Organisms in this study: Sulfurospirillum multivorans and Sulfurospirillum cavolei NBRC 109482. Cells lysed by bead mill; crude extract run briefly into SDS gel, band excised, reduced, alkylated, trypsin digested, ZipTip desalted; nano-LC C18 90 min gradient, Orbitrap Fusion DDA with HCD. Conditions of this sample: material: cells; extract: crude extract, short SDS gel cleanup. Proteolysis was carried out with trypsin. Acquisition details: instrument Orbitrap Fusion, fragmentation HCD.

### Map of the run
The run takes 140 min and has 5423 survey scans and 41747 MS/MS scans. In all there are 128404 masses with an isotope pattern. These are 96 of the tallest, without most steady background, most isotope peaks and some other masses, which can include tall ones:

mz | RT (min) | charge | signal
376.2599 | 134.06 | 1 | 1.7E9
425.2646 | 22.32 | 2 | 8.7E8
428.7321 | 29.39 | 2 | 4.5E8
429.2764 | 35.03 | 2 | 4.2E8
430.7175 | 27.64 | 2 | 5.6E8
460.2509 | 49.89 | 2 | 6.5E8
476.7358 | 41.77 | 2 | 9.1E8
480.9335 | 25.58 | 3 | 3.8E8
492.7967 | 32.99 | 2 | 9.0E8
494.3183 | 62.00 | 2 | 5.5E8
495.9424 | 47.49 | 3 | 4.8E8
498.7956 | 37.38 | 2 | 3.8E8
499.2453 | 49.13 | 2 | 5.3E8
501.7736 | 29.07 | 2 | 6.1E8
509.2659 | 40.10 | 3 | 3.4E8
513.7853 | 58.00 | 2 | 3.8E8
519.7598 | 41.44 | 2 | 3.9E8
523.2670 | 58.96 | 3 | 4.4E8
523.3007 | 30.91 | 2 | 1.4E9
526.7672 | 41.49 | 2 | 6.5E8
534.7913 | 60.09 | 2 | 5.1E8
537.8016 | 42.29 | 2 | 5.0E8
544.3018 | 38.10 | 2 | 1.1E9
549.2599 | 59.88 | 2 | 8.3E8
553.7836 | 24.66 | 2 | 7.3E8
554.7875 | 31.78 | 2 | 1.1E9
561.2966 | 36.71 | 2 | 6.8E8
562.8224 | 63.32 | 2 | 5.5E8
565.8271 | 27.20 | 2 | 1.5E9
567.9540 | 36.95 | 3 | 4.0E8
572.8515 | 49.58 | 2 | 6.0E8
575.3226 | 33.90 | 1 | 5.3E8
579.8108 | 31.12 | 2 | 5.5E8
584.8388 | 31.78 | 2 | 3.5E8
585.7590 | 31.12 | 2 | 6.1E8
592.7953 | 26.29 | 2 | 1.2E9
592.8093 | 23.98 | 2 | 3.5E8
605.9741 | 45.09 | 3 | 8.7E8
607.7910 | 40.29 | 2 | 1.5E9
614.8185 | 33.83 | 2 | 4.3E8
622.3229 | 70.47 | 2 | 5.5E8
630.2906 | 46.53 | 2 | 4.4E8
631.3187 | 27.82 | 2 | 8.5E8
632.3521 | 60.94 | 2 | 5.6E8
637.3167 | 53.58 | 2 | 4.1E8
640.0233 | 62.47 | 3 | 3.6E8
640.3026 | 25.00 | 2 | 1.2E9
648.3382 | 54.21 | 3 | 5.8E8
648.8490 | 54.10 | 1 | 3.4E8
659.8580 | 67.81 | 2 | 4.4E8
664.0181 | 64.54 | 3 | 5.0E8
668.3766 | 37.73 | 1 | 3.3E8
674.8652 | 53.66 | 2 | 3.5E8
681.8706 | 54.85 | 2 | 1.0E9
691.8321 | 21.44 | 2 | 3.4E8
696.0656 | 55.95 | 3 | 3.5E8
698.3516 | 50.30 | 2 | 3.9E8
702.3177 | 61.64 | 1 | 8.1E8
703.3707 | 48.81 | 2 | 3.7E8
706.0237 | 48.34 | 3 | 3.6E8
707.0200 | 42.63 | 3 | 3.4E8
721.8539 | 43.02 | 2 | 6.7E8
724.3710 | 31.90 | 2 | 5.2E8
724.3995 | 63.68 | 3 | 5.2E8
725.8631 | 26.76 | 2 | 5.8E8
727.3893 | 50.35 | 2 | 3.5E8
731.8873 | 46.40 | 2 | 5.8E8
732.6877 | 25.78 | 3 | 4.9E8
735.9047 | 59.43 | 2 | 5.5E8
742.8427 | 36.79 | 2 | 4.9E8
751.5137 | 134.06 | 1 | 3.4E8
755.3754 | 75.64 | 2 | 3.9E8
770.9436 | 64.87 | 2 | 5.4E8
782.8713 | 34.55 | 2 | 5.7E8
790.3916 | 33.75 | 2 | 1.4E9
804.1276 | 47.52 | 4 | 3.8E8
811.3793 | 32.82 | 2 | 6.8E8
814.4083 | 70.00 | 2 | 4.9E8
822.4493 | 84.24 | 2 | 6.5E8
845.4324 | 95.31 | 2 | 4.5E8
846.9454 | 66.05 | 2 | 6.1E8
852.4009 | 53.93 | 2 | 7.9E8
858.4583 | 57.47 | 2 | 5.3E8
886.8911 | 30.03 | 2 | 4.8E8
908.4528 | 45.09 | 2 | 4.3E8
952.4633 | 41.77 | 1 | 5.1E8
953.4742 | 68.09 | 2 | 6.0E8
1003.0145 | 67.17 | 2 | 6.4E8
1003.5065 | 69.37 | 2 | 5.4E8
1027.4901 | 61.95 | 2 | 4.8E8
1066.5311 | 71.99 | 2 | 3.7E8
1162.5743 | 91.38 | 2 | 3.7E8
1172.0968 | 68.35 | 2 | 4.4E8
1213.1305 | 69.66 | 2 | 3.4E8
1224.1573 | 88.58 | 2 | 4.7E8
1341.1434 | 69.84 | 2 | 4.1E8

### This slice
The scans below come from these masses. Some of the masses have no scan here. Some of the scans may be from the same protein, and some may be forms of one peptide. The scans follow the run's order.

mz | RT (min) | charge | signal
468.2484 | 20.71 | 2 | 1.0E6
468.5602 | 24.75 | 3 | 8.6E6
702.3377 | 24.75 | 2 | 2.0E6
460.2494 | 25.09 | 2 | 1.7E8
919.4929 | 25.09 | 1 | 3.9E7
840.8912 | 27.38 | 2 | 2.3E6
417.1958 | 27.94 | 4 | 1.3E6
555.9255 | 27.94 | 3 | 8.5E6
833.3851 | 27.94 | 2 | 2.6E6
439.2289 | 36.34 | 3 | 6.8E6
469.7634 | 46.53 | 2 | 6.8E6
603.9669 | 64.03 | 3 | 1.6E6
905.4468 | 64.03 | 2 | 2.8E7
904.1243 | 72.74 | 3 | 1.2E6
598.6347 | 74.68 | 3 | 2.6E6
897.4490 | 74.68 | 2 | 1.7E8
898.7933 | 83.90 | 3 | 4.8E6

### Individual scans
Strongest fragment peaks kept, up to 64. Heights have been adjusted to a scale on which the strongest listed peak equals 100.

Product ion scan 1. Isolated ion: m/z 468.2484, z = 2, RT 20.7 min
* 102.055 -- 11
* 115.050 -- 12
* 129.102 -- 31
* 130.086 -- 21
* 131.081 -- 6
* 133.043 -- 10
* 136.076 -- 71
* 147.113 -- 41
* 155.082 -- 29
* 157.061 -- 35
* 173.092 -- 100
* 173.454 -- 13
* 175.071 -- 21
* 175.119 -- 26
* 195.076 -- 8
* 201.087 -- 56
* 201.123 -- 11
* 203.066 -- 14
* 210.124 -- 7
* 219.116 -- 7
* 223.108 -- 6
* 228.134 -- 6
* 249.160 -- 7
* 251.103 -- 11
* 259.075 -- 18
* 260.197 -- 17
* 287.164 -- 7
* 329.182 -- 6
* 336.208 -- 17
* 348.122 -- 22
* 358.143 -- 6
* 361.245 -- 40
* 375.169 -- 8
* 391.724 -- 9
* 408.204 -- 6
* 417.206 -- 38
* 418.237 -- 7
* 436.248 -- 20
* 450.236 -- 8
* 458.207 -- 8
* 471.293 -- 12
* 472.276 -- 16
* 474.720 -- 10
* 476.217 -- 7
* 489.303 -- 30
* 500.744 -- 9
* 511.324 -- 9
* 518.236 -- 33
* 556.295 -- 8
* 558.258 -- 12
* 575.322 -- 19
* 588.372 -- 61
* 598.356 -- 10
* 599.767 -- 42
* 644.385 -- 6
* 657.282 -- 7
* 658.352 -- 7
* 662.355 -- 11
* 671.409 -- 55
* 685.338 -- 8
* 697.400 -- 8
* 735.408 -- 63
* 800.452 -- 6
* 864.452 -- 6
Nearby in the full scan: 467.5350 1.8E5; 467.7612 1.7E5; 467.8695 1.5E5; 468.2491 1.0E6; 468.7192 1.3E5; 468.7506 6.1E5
Peak labels: 173.09 is a2, 735.41 is y6, 588.37 is y5, 201.09 is b2, 671.41 is y6-CH4SO, 147.11 is y1, 361.25 is y3, 129.10 is y1-H2O, 489.30 is y4, 348.12 is b3, 130.09 is y1-NH3, 436.25 is parent-CH4SO²⁺, 260.20 is y2, 472.28 is y4-NH3, 471.29 is y4-H2O, 102.06 is E immonium, 375.17 is internal-M[Oxidation]VQ, 476.22 is internal-M[Oxidation]VQT, 864.45 is y7, 800.45 is y7-CH4SO, 329.18 is internal-VQT
Match: AEM[Oxidation]VQTLK
Estimated confidence: high, 99%
Competing matches: none close
Protein: Glutamine synthetase (glnA, A0AA86E056)

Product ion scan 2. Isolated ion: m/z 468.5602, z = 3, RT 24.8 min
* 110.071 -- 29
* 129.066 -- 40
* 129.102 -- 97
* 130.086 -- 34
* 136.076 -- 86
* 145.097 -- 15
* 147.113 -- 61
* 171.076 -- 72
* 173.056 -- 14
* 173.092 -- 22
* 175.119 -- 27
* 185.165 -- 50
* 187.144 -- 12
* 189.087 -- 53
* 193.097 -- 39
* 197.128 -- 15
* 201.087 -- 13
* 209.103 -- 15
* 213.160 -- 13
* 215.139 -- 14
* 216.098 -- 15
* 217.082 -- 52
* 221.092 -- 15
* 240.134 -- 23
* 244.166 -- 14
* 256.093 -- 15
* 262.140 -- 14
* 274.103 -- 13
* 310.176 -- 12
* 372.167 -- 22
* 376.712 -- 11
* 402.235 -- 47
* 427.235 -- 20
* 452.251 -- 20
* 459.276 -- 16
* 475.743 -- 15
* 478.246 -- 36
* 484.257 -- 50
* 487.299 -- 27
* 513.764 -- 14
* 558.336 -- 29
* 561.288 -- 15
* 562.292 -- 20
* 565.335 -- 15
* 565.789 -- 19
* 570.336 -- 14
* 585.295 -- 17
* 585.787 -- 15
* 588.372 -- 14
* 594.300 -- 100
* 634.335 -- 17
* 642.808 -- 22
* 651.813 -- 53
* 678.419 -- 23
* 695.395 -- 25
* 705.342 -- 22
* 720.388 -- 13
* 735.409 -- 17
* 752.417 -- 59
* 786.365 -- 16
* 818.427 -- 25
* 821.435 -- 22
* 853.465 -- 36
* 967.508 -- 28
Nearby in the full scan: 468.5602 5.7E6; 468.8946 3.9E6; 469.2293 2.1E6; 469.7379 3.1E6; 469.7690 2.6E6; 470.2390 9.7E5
Peak labels: 594.30 is y11²⁺, 129.10 is y1-H2O, 136.08 is Y immonium, 147.11 is y1, 752.42 is y7, 651.81 is y12²⁺, 189.09 is a2, 217.08 is b2, 484.26 is y9²⁺, 402.24 is y4, 193.10 is internal-GY-CO, 853.47 is y8, 130.09 is y1-NH3, 558.34 is y5, 110.07 is H immonium, 967.51 is y9, 695.40 is y6, 642.81 is y12-H2O²⁺, 427.24 is y8²⁺, 565.79 is y10²⁺, 585.30 is y11-H2O²⁺, 256.09 is b3-H2O, 475.74 is y9-NH3²⁺, 585.79 is y11-NH3²⁺, 216.10 is internal-NT, 221.09 is internal-GY, 173.06 is internal-DG, 274.10 is b3, 376.71 is y7²⁺
Match: TDGYNTGHRPGTK
Estimated confidence: high, 99%
Competing matches: none close
Protein: Glutamine synthetase (glnA, A0AA86E056)

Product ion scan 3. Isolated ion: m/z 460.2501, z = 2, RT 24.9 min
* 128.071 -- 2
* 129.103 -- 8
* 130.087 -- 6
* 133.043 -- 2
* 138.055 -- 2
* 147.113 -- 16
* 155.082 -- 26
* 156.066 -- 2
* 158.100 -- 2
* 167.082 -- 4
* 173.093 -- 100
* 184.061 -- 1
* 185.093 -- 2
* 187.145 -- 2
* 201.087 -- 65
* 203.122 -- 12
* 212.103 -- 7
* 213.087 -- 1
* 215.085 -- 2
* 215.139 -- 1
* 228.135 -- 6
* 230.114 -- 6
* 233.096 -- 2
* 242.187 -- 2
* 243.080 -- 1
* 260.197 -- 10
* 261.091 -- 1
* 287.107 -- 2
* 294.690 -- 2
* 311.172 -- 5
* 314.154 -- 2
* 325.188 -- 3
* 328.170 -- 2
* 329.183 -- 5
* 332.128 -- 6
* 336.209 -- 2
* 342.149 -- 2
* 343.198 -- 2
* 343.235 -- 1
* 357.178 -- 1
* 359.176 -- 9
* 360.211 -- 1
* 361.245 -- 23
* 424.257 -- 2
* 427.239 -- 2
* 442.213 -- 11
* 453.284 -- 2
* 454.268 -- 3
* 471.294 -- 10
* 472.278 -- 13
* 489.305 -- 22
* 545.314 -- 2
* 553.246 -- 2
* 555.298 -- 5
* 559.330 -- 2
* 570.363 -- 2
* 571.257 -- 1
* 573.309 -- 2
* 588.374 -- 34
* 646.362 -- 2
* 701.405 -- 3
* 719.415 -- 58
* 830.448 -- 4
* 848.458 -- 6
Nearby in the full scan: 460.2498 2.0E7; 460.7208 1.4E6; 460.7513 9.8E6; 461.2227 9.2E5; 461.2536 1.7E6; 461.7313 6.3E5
Compared with scan 1, the neutral mass is about 16.00 Da lighter. Recurring here: scan 1's b2, y1, y2, y3, y4 and y5. Shifted by that mass: scan 1's b3 to 332.13, y6 to 719.42, y7 to 848.46.
Peak labels: 173.09 is a2, 201.09 is b2, 719.42 is y6, 588.37 is y5, 361.25 is y3, 489.31 is y4, 147.11 is y1, 472.28 is y4-NH3, 260.20 is y2, 471.29 is y4-H2O, 359.18 is internal-MVQ, 129.10 is y1-H2O, 212.10 is internal-QT-H2O, 228.14 is internal-VQ, 130.09 is y1-NH3, 848.46 is y7, 230.11 is internal-QT, 332.13 is b3, 329.18 is internal-VQT, 311.17 is internal-VQT-H2O, 830.45 is y7-H2O, 701.41 is y6-H2O, 325.19 is internal-QTL-H2O, 233.10 is internal-EM-CO, 187.15 is internal-TL-CO, 343.20 is internal-QTL, 570.36 is y5-H2O, 294.69 is y5²⁺, 242.19 is y2-H2O, 343.24 is y3-H2O, 360.21 is y6²⁺, 215.14 is internal-TL, 261.09 is internal-EM, 243.08 is internal-EM-H2O
Match: AEMVQTLK
Estimated confidence: high, 99%
Competing matches: none close
Protein: Glutamine synthetase (glnA, A0AA86E056)

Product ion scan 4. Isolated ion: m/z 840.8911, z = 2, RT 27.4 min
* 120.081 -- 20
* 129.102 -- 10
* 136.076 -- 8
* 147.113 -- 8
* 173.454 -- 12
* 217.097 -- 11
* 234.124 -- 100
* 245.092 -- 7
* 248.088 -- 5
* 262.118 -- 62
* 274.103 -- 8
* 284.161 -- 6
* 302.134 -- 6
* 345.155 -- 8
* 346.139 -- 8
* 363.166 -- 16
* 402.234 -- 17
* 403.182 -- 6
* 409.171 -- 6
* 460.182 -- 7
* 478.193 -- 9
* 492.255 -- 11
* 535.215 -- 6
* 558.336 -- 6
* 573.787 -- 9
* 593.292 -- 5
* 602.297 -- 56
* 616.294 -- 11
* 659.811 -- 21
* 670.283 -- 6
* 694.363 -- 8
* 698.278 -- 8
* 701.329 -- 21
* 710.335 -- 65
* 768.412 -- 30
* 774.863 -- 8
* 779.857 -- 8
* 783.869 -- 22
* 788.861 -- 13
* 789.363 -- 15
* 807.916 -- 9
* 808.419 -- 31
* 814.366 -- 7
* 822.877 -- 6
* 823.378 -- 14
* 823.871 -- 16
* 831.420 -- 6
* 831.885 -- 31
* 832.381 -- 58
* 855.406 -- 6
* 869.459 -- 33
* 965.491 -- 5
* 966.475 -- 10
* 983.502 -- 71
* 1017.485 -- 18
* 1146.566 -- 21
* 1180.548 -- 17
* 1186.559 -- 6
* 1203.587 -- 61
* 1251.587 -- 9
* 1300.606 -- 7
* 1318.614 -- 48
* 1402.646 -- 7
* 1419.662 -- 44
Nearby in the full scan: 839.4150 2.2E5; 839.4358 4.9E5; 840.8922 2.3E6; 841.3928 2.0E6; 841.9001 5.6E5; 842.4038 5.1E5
Against scan 2, this peptide measures about 277.11 Da heavier. The peaks in common include scan 2's y1, y4 and y5.
Peak labels: 234.12 is a2, 983.50 is y9, 710.34 is y13²⁺, 262.12 is b2, 1203.59 is y11, 832.38 is parent-NH3²⁺, 602.30 is y11²⁺, 1318.61 is y12, 1419.66 is y13, 869.46 is y8, 831.89 is parent-H2O²⁺, 768.41 is y7, 783.87 is y14²⁺, 701.33 is y13-H2O²⁺, 1146.57 is y10, 659.81 is y12²⁺, 120.08 is F immonium, 402.23 is y4, 363.17 is b3, 492.26 is y9²⁺, 966.48 is y9-NH3, 129.10 is y1-H2O, 478.19 is b4, 573.79 is y10²⁺, 274.10 is internal-TDG, 345.16 is b3-H2O, 346.14 is b3-NH3, 147.11 is y1, 136.08 is Y immonium, 694.36 is y6-NH3, 774.86 is y14-H2O²⁺, 698.28 is b6, 1402.65 is y13-NH3, 245.09 is b2-NH3, 460.18 is b4-H2O, 1300.61 is y12-H2O, 1186.56 is y11-NH3, 558.34 is y5, 535.22 is b5, 670.28 is a6, 965.49 is y9-H2O, 593.29 is y11-H2O²⁺
Match: NFTDGYNTGH[Oxidation]RPGTK
Estimated confidence: medium, 75%
Competing matches: none close
Protein: Glutamine synthetase (glnA, A0AA86E056), if the peptide is right

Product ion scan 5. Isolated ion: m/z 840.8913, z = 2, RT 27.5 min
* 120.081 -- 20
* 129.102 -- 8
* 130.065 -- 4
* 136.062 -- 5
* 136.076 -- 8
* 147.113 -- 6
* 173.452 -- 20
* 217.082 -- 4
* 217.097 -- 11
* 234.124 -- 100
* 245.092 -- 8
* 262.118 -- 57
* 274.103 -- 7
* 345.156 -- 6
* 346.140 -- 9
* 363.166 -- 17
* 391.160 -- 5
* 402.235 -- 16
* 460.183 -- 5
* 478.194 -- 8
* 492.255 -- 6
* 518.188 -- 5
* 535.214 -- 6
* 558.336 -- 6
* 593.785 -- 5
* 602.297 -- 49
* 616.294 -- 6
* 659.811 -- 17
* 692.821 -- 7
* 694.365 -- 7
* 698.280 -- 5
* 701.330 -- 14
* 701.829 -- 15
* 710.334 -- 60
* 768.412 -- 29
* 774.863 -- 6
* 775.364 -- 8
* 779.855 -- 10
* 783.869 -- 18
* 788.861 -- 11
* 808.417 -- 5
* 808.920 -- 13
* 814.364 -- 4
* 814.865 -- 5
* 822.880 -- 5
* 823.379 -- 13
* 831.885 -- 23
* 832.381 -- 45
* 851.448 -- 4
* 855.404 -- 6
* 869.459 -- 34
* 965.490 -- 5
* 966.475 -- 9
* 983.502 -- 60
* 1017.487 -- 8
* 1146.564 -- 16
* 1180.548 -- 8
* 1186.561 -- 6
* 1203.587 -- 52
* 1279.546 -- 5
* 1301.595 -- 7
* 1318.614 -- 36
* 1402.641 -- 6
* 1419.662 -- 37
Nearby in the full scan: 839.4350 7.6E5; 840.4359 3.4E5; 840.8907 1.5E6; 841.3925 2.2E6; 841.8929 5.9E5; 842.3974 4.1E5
Relative to scan 2, this peptide measures about 277.11 Da heavier. The peaks in common include scan 2's y1, y4 and y5.
Peak labels: 234.12 is a2, 983.50 is y9, 710.33 is y13²⁺, 262.12 is b2, 1203.59 is y11, 602.30 is y11²⁺, 832.38 is parent-NH3²⁺, 1419.66 is y13, 1318.61 is y12, 869.46 is y8, 768.41 is y7, 831.89 is parent-H2O²⁺, 120.08 is F immonium, 783.87 is y14²⁺, 659.81 is y12²⁺, 363.17 is b3, 1146.56 is y10, 402.24 is y4, 701.83 is y13-H2O²⁺ 13C, 701.33 is y13-H2O²⁺, 966.48 is y9-NH3, 346.14 is b3-NH3, 129.10 is y1-H2O, 478.19 is b4, 245.09 is b2-NH3, 775.36 is y14-H2O²⁺ 13C, 136.08 is Y immonium, 694.37 is y6-NH3, 1301.60 is y12-NH3, 274.10 is internal-TDG, 1402.64 is y13-NH3, 558.34 is y5, 1186.56 is y11-NH3, 147.11 is y1, 492.26 is y9²⁺, 535.21 is b5, 345.16 is b3-H2O, 774.86 is y14-H2O²⁺, 460.18 is b4-H2O, 1279.55 is b11, 965.49 is y9-H2O, 698.28 is b6, 518.19 is b5-NH3, 593.79 is y11-NH3²⁺, 851.45 is y8-H2O, 217.08 is internal-TD
Match: NFTDGYNTGH[Oxidation]RPGTK
Estimated confidence: medium, 75%
Competing matches: none close
Protein: Glutamine synthetase (glnA, A0AA86E056), if the peptide is right

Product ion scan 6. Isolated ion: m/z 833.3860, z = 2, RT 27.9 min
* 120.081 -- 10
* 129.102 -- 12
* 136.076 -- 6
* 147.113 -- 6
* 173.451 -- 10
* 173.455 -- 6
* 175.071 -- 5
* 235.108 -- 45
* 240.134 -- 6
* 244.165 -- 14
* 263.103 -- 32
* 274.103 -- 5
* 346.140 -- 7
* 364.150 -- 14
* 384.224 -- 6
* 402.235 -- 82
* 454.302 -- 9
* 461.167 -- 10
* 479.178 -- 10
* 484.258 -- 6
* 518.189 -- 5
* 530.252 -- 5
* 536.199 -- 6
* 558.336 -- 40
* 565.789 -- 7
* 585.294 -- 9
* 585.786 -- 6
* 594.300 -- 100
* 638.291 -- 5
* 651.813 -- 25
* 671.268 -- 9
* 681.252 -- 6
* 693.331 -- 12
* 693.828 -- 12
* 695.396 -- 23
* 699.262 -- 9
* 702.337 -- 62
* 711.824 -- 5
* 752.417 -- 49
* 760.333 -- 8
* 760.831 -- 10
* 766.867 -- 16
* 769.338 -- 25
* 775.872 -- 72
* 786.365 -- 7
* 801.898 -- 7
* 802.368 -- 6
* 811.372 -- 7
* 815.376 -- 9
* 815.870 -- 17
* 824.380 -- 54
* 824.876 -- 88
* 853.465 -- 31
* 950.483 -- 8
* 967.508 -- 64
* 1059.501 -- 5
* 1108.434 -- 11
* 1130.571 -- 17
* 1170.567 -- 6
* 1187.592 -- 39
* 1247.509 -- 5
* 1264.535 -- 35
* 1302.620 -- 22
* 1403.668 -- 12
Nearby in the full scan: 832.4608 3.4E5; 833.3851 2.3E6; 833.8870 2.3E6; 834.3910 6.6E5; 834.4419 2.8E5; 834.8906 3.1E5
Relative to scan 2, the neutral mass is about 262.10 Da heavier. Recurring here: that scan's y6, y7, y8, y9, y9²⁺, y10²⁺, y11²⁺ and y12²⁺. Moved by the same mass: that scan's b2 to 479.18 (b4 here), b3 to 536.20 (b5 here).
Peak labels: 594.30 is y11²⁺, 824.88 is parent-NH3²⁺, 402.24 is y4, 775.87 is y14²⁺, 967.51 is y9, 702.34 is y13²⁺, 824.38 is parent-H2O²⁺, 752.42 is y7, 235.11 is a2, 558.34 is y5, 1187.59 is y11, 1264.54 is b11, 263.10 is b2, 853.47 is y8, 651.81 is y12²⁺, 695.40 is y6, 1302.62 is y12, 1130.57 is y10, 766.87 is y14-H2O²⁺, 364.15 is b3, 693.83 is y13-NH3²⁺, 129.10 is y1-H2O, 693.33 is y13-H2O²⁺, 1403.67 is y13, 1108.43 is b10, 461.17 is b4-H2O, 479.18 is b4, 120.08 is F immonium, 760.83 is b14²⁺ 13C, 699.26 is b6, 671.27 is a6, 585.29 is y11-H2O²⁺, 760.33 is b14²⁺, 950.48 is y9-NH3, 565.79 is y10²⁺, 346.14 is b3-H2O, 384.22 is y4-H2O, 1170.57 is y11-NH3, 484.26 is y9²⁺, 681.25 is b6-H2O, 585.79 is y11-NH3²⁺, 136.08 is Y immonium, 536.20 is b5, 147.11 is y1, 274.10 is internal-TDG, 518.19 is b5-H2O, 1247.51 is b11-NH3
Match: N[Deamidated]FTDGYNTGHRPGTK
Estimated confidence: high, 99%
Competing matches: none close
Protein: Glutamine synthetase (glnA, A0AA86E056)

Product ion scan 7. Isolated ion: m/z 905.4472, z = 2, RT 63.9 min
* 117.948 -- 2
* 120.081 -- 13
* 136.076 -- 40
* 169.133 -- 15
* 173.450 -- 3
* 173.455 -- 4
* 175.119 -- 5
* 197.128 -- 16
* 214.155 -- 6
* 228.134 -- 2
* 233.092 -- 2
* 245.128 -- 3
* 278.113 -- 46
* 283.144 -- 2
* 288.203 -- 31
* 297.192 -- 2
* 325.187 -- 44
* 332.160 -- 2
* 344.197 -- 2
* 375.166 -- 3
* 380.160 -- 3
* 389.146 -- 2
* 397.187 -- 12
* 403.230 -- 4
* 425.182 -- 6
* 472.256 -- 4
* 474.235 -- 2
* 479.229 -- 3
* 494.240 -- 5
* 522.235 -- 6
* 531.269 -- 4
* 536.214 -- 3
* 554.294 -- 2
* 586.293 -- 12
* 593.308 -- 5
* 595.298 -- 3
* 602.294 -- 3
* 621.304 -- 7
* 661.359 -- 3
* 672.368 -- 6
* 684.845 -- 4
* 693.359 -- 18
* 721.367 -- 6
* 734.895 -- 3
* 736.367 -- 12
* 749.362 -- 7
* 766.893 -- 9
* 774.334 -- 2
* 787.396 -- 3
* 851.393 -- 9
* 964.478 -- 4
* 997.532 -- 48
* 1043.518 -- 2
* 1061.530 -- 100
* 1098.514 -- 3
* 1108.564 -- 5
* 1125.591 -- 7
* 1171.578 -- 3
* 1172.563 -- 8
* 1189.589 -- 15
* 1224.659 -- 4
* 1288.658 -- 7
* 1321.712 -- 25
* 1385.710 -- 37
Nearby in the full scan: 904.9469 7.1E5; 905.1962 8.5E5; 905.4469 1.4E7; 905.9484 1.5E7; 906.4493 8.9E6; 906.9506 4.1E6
Peak labels: 1061.53 is y9, 997.53 is y9-CH4SO, 278.11 is b3, 325.19 is internal-PVQ, 136.08 is Y immonium, 1385.71 is y12, 288.20 is y2, 1321.71 is y12-CH4SO, 693.36 is y12²⁺, 197.13 is internal-PV, 169.13 is internal-PV-CO, 1189.59 is y10, 120.08 is F immonium, 586.29 is y10-H2O²⁺, 736.37 is y6, 397.19 is a4, 851.39 is y7, 766.89 is y13²⁺, 1172.56 is y10-NH3, 749.36 is b7, 1288.66 is y11, 1125.59 is y10-CH4SO, 621.30 is b6, 425.18 is b4, 721.37 is a7, 672.37 is y6-CH4SO, 522.24 is b5, 494.24 is a5, 593.31 is a6, 175.12 is y1, 684.85 is y12-NH3²⁺, 472.26 is internal-FPVQ, 964.48 is y8, 403.23 is y3, 531.27 is y9²⁺, 1224.66 is y11-CH4SO, 595.30 is y10²⁺, 1171.58 is y10-H2O, 661.36 is y12-CH4SO²⁺, 734.90 is y13-CH4SO²⁺, 245.13 is internal-FP, 787.40 is y7-CH4SO, 1043.52 is y9-H2O, 344.20 is internal-FPV, 228.13 is internal-VQ
Match: GGYFPVQPIDSM[Oxidation]VDLR
Estimated confidence: high, 99%
Competing matches: none close
Protein: Glutamine synthetase (glnA, A0AA86E056)

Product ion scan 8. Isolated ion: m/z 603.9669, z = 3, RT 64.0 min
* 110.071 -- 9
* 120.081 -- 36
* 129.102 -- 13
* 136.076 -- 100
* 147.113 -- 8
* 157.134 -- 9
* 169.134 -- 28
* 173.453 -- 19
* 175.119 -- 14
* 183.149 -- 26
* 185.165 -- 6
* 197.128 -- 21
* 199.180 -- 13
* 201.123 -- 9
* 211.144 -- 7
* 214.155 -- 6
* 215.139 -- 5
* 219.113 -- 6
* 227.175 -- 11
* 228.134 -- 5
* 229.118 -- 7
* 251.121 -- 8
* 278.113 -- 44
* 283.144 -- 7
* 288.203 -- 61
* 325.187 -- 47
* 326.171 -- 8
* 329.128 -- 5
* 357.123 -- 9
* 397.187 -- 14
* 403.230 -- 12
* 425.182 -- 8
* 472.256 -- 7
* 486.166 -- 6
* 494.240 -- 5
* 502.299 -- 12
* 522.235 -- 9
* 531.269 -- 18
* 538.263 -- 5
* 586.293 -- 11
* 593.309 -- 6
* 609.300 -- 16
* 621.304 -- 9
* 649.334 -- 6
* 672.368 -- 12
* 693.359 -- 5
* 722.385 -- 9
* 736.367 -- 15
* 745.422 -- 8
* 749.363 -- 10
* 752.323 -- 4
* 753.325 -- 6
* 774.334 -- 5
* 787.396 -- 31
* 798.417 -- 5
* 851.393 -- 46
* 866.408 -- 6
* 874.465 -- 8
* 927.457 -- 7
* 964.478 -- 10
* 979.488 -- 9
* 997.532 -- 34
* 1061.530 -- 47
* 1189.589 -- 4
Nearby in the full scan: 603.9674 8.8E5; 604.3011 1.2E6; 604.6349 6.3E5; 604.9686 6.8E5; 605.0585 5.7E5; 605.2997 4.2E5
Same neutral mass as scan 7, in a different charge state and at about the same time. Shared peaks include scan 7's y3, y6, y7, y8, y9, y9²⁺, y10 and y12²⁺.
Peak labels: 136.08 is Y immonium, 288.20 is y2, 1061.53 is y9, 325.19 is internal-PVQ, 851.39 is y7, 278.11 is b3, 120.08 is F immonium, 997.53 is y9-CH4SO, 787.40 is y7-CH4SO, 169.13 is internal-PV-CO, 183.15 is internal-PI-CO, 197.13 is internal-PV, 531.27 is y9²⁺, 736.37 is y6, 175.12 is y1, 397.19 is a4, 672.37 is y6-CH4SO, 403.23 is y3, 502.30 is y4, 586.29 is y10-H2O²⁺, 749.36 is b7, 964.48 is y8, 621.30 is b6, 522.24 is b5, 201.12 is internal-ID-CO, 425.18 is b4, 326.17 is internal-PID, 229.12 is internal-ID, 472.26 is internal-FPVQ, 211.14 is internal-PI, 593.31 is a6, 649.33 is y5, 228.13 is internal-VQ, 693.36 is y12²⁺, 494.24 is a5, 1189.59 is y10
Match: GGYFPVQPIDSM[Oxidation]VDLR
Estimated confidence: high, 99%
Competing matches: none close
Protein: Glutamine synthetase (glnA, A0AA86E056)

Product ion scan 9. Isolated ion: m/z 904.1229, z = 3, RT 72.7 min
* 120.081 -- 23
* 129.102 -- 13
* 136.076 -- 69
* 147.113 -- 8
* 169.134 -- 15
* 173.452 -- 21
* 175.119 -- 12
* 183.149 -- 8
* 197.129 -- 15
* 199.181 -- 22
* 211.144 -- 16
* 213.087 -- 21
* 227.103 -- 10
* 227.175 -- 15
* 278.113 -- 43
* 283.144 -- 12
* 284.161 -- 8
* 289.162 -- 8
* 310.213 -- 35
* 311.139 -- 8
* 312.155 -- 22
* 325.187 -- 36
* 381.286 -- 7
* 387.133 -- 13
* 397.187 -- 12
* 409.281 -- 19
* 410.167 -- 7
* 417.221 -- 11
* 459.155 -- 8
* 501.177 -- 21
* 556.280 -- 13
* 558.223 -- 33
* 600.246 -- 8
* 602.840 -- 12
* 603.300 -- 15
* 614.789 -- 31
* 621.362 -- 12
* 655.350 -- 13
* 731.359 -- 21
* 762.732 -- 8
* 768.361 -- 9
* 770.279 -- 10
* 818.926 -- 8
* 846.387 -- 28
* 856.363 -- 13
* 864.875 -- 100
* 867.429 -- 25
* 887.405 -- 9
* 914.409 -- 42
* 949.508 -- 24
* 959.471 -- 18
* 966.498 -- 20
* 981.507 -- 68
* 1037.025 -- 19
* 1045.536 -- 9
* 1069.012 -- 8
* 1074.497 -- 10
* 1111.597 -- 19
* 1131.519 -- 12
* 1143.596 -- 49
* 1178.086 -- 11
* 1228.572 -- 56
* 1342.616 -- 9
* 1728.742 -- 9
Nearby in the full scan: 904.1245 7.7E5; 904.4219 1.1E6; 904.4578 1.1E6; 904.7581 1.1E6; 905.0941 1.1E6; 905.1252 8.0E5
Relative to scan 7, the neutral mass is about 900.47 Da heavier. The peaks in common include that scan's b3. Shifted by that mass, divided by the ion's charge: scan 7's y9²⁺ to 981.51 (y17²⁺ here), y10²⁺ to 1045.54 (y18²⁺ here), y12²⁺ to 1143.60 (y20²⁺ here).
Peak labels: 136.08 is Y immonium, 981.51 is y17²⁺, 1143.60 is y20²⁺, 278.11 is b3, 325.19 is internal-PVQ, 867.43 is y15-H2O²⁺, 949.51 is y17-CH4SO²⁺, 120.08 is F immonium, 1111.60 is y20-CH4SO²⁺, 1037.03 is y18-NH3²⁺, 129.10 is y1-H2O, 602.84 is y10²⁺, 1045.54 is y18²⁺, 818.93 is y14²⁺, 147.11 is y1
Match: GGYFPVQPIDSMVDLRAEM[Oxidation]VQTLK
Estimated confidence: fairly high, 85%
Competing matches: GGYFPVQPIDSM[Oxidation]VDLRAEMVQTLK - very low, 5%
Protein: Glutamine synthetase (glnA, A0AA86E056)

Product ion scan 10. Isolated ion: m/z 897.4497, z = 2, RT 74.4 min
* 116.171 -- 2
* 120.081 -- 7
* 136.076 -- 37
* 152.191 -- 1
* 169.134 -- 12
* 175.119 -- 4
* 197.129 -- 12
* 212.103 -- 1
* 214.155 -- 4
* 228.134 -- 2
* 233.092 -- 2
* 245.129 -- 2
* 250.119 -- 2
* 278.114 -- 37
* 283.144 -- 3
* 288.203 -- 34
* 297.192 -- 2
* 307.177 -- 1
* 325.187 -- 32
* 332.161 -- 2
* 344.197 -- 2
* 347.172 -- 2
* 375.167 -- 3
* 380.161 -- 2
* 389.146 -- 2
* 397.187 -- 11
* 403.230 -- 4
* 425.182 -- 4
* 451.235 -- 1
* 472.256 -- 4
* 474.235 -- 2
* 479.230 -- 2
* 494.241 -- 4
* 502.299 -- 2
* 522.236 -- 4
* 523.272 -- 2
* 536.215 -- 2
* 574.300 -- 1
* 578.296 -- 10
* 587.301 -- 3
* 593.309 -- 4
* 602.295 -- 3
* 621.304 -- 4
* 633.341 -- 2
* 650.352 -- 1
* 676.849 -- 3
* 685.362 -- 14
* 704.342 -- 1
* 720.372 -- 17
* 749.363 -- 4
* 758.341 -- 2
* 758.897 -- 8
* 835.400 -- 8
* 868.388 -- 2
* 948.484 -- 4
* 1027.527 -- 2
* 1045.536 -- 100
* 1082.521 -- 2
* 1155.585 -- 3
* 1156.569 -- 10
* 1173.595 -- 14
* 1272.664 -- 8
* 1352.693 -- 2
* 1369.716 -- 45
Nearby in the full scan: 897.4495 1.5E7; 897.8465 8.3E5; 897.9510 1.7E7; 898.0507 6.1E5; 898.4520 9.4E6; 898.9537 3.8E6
Relative to scan 8, this peptide measures about 15.99 Da lighter. Recurring here: scan 8's b4, b5, b6, b7, y1, y2, y3 and y4. Moved by the same mass: scan 8's y5 to 633.34, y6 to 720.37, y7 to 835.40, y8 to 948.48, y9 to 1045.54.
Peak labels: 1045.54 is y9, 1369.72 is y12, 278.11 is b3, 136.08 is Y immonium, 288.20 is y2, 325.19 is internal-PVQ, 720.37 is y6, 1173.60 is y10, 685.36 is y12²⁺, 169.13 is internal-PV-CO, 197.13 is internal-PV, 397.19 is a4, 578.30 is y10-H2O²⁺, 1156.57 is y10-NH3, 1272.66 is y11, 835.40 is y7, 758.90 is y13²⁺, 120.08 is F immonium, 621.30 is b6, 425.18 is b4, 494.24 is a5, 522.24 is b5, 749.36 is b7, 175.12 is y1, 403.23 is y3, 472.26 is internal-FPVQ, 593.31 is a6, 948.48 is y8, 1155.59 is y10-H2O, 676.85 is y12-NH3²⁺, 587.30 is y10²⁺, 633.34 is y5, 502.30 is y4, 523.27 is y9²⁺, 245.13 is internal-FP, 344.20 is internal-FPV, 228.13 is internal-VQ, 250.12 is a3, 1352.69 is y12-NH3, 1027.53 is y9-H2O, 650.35 is internal-PVQPID
Match: GGYFPVQPIDSMVDLR
Estimated confidence: high, 99%
Competing matches: none close
Protein: Glutamine synthetase (glnA, A0AA86E056)

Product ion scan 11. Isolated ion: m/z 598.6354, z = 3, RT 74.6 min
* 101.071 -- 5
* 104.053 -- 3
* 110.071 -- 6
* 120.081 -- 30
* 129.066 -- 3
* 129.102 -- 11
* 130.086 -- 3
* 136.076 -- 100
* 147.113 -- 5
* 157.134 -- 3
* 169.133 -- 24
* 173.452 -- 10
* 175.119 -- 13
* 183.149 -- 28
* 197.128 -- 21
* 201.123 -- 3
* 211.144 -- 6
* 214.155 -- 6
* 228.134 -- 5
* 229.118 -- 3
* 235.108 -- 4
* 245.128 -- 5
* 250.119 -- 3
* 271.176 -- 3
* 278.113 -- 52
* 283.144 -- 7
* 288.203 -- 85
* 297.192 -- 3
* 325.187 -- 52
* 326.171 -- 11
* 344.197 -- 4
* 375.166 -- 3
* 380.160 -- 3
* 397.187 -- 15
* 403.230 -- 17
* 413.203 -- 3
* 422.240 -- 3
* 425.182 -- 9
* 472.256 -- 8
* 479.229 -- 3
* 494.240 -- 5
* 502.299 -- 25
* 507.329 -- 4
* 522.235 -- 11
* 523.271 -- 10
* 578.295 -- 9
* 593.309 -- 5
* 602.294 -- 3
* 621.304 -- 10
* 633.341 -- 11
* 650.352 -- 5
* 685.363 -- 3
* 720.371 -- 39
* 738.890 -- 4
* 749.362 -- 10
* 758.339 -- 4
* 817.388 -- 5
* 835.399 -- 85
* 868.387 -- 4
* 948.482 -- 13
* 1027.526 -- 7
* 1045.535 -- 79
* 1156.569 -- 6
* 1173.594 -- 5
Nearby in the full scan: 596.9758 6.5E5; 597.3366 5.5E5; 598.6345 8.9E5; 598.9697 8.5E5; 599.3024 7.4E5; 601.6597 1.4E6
Same neutral mass as scan 10, in a different charge state and at about the same time. The peaks in common include that scan's y5, y6, y7, y8, y9, y9²⁺, y10 and y12²⁺.
Peak labels: 136.08 is Y immonium, 835.40 is y7, 288.20 is y2, 1045.54 is y9, 325.19 is internal-PVQ, 278.11 is b3, 720.37 is y6, 120.08 is F immonium, 183.15 is internal-PI-CO, 502.30 is y4, 169.13 is internal-PV-CO, 197.13 is internal-PV, 403.23 is y3, 397.19 is a4, 948.48 is y8, 175.12 is y1, 326.17 is internal-PID, 522.24 is b5, 633.34 is y5, 523.27 is y9²⁺, 749.36 is b7, 621.30 is b6, 578.30 is y10-H2O²⁺, 425.18 is b4, 472.26 is internal-FPVQ, 1027.53 is y9-H2O, 1156.57 is y10-NH3, 211.14 is internal-PI, 101.07 is Q immonium, 494.24 is a5, 593.31 is a6, 650.35 is internal-PVQPID, 1173.59 is y10, 245.13 is internal-FP, 817.39 is y7-H2O, 228.13 is internal-VQ, 344.20 is internal-FPV, 201.12 is internal-ID-CO, 271.18 is y2-NH3, 229.12 is internal-ID, 685.36 is y12²⁺, 250.12 is a3, 422.24 is internal-PVQP, 104.05 is M immonium, 413.20 is internal-PIDS
Match: GGYFPVQPIDSMVDLR
Estimated confidence: high, 99%
Competing matches: none close
Protein: Glutamine synthetase (glnA, A0AA86E056)

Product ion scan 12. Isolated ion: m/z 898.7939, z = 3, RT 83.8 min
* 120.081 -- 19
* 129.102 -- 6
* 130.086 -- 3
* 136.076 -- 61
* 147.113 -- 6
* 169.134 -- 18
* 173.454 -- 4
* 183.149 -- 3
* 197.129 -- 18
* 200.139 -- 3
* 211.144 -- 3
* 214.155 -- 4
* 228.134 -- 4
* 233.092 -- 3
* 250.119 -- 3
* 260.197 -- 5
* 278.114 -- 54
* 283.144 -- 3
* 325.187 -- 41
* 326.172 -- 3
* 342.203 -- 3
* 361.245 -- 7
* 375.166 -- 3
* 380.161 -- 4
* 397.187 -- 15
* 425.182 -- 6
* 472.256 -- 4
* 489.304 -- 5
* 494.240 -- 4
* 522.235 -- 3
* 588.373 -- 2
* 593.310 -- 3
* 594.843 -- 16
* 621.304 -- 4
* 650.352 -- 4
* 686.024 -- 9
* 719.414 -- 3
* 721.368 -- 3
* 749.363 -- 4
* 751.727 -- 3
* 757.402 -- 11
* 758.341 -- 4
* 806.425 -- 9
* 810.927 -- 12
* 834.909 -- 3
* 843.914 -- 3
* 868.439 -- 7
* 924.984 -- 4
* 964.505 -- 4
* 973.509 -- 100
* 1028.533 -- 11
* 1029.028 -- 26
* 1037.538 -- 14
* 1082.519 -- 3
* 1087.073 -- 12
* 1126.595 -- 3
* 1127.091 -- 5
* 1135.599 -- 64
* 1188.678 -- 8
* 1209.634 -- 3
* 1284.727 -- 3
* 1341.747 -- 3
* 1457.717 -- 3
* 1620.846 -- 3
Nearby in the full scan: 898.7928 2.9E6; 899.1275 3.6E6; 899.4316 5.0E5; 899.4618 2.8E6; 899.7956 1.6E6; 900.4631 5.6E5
Against scan 9, this peptide measures about 15.99 Da lighter. Shared peaks include that scan's b3 and y1. Moved by the same mass, divided by the ion's charge: scan 9's y10²⁺ to 594.84, y14²⁺ to 810.93, y17²⁺ to 973.51, y18²⁺ to 1037.54, y20²⁺ to 1135.60.
Peak labels: 973.51 is y17²⁺, 1135.60 is y20²⁺, 136.08 is Y immonium, 278.11 is b3, 325.19 is internal-PVQ, 1029.03 is y18-NH3²⁺, 120.08 is F immonium, 197.13 is internal-PV, 169.13 is internal-PV-CO, 594.84 is y10²⁺, 397.19 is a4, 1037.54 is y18²⁺, 810.93 is y14²⁺, 1087.07 is y19²⁺, 1028.53 is y18-H2O²⁺, 806.43 is y21³⁺, 1188.68 is y10, 868.44 is y15²⁺, 361.25 is y3, 147.11 is y1, 425.18 is b4, 129.10 is y1-H2O, 260.20 is y2, 489.30 is y4, 1127.09 is y20-NH3²⁺, 494.24 is a5, 964.51 is y17-H2O²⁺, 228.13 is internal-VQ, 472.26 is internal-FPVQ, 924.98 is y16²⁺, 650.35 is internal-PVQPID, 749.36 is b7, 621.30 is b6, 183.15 is internal-PI-CO, 522.24 is b5, 200.14 is internal-VQ-CO, 593.31 is a6, 1126.60 is y20-H2O²⁺, 721.37 is a7, 326.17 is internal-PID, 1620.85 is y14, 130.09 is y1-NH3, 719.41 is y6, 250.12 is a3, 211.14 is internal-PI, 588.37 is y5
Match: GGYFPVQPIDSMVDLRAEMVQTLK
Estimated confidence: high, 99%
Competing matches: none close
Protein: Glutamine synthetase (glnA, A0AA86E056)

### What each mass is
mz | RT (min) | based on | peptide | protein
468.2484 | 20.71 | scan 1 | AEM[Oxidation]VQTLK | glnA
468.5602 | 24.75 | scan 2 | TDGYNTGHRPGTK | glnA
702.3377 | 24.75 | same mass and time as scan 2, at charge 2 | TDGYNTGHRPGTK | glnA
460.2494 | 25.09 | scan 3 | AEMVQTLK | glnA
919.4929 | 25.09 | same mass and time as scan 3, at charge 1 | AEMVQTLK | glnA
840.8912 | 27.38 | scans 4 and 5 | NFTDGYNTGH[Oxidation]RPGTK (uncertain) | glnA, if the peptide is right
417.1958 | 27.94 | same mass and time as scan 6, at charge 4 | N[Deamidated]FTDGYNTGHRPGTK | glnA
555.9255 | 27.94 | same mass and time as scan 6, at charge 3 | N[Deamidated]FTDGYNTGHRPGTK | glnA
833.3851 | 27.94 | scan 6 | N[Deamidated]FTDGYNTGHRPGTK | glnA
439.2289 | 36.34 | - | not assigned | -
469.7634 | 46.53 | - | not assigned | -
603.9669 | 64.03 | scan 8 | GGYFPVQPIDSM[Oxidation]VDLR | glnA
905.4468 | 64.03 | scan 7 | GGYFPVQPIDSM[Oxidation]VDLR | glnA
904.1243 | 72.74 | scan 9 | GGYFPVQPIDSMVDLRAEM[Oxidation]VQTLK (site uncertain) | glnA
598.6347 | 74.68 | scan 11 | GGYFPVQPIDSMVDLR | glnA
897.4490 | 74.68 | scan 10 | GGYFPVQPIDSMVDLR | glnA
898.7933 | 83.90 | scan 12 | GGYFPVQPIDSMVDLRAEMVQTLK | glnA

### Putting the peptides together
- Scans 1, 2, 3, 6, 7, 8, 9, 10, 11 and 12: 5 peptides of Glutamine synthetase (glnA, A0AA86E056). These scans cover residues 169-207 of its 476 residues. Scans 4 and 5 may belong here too.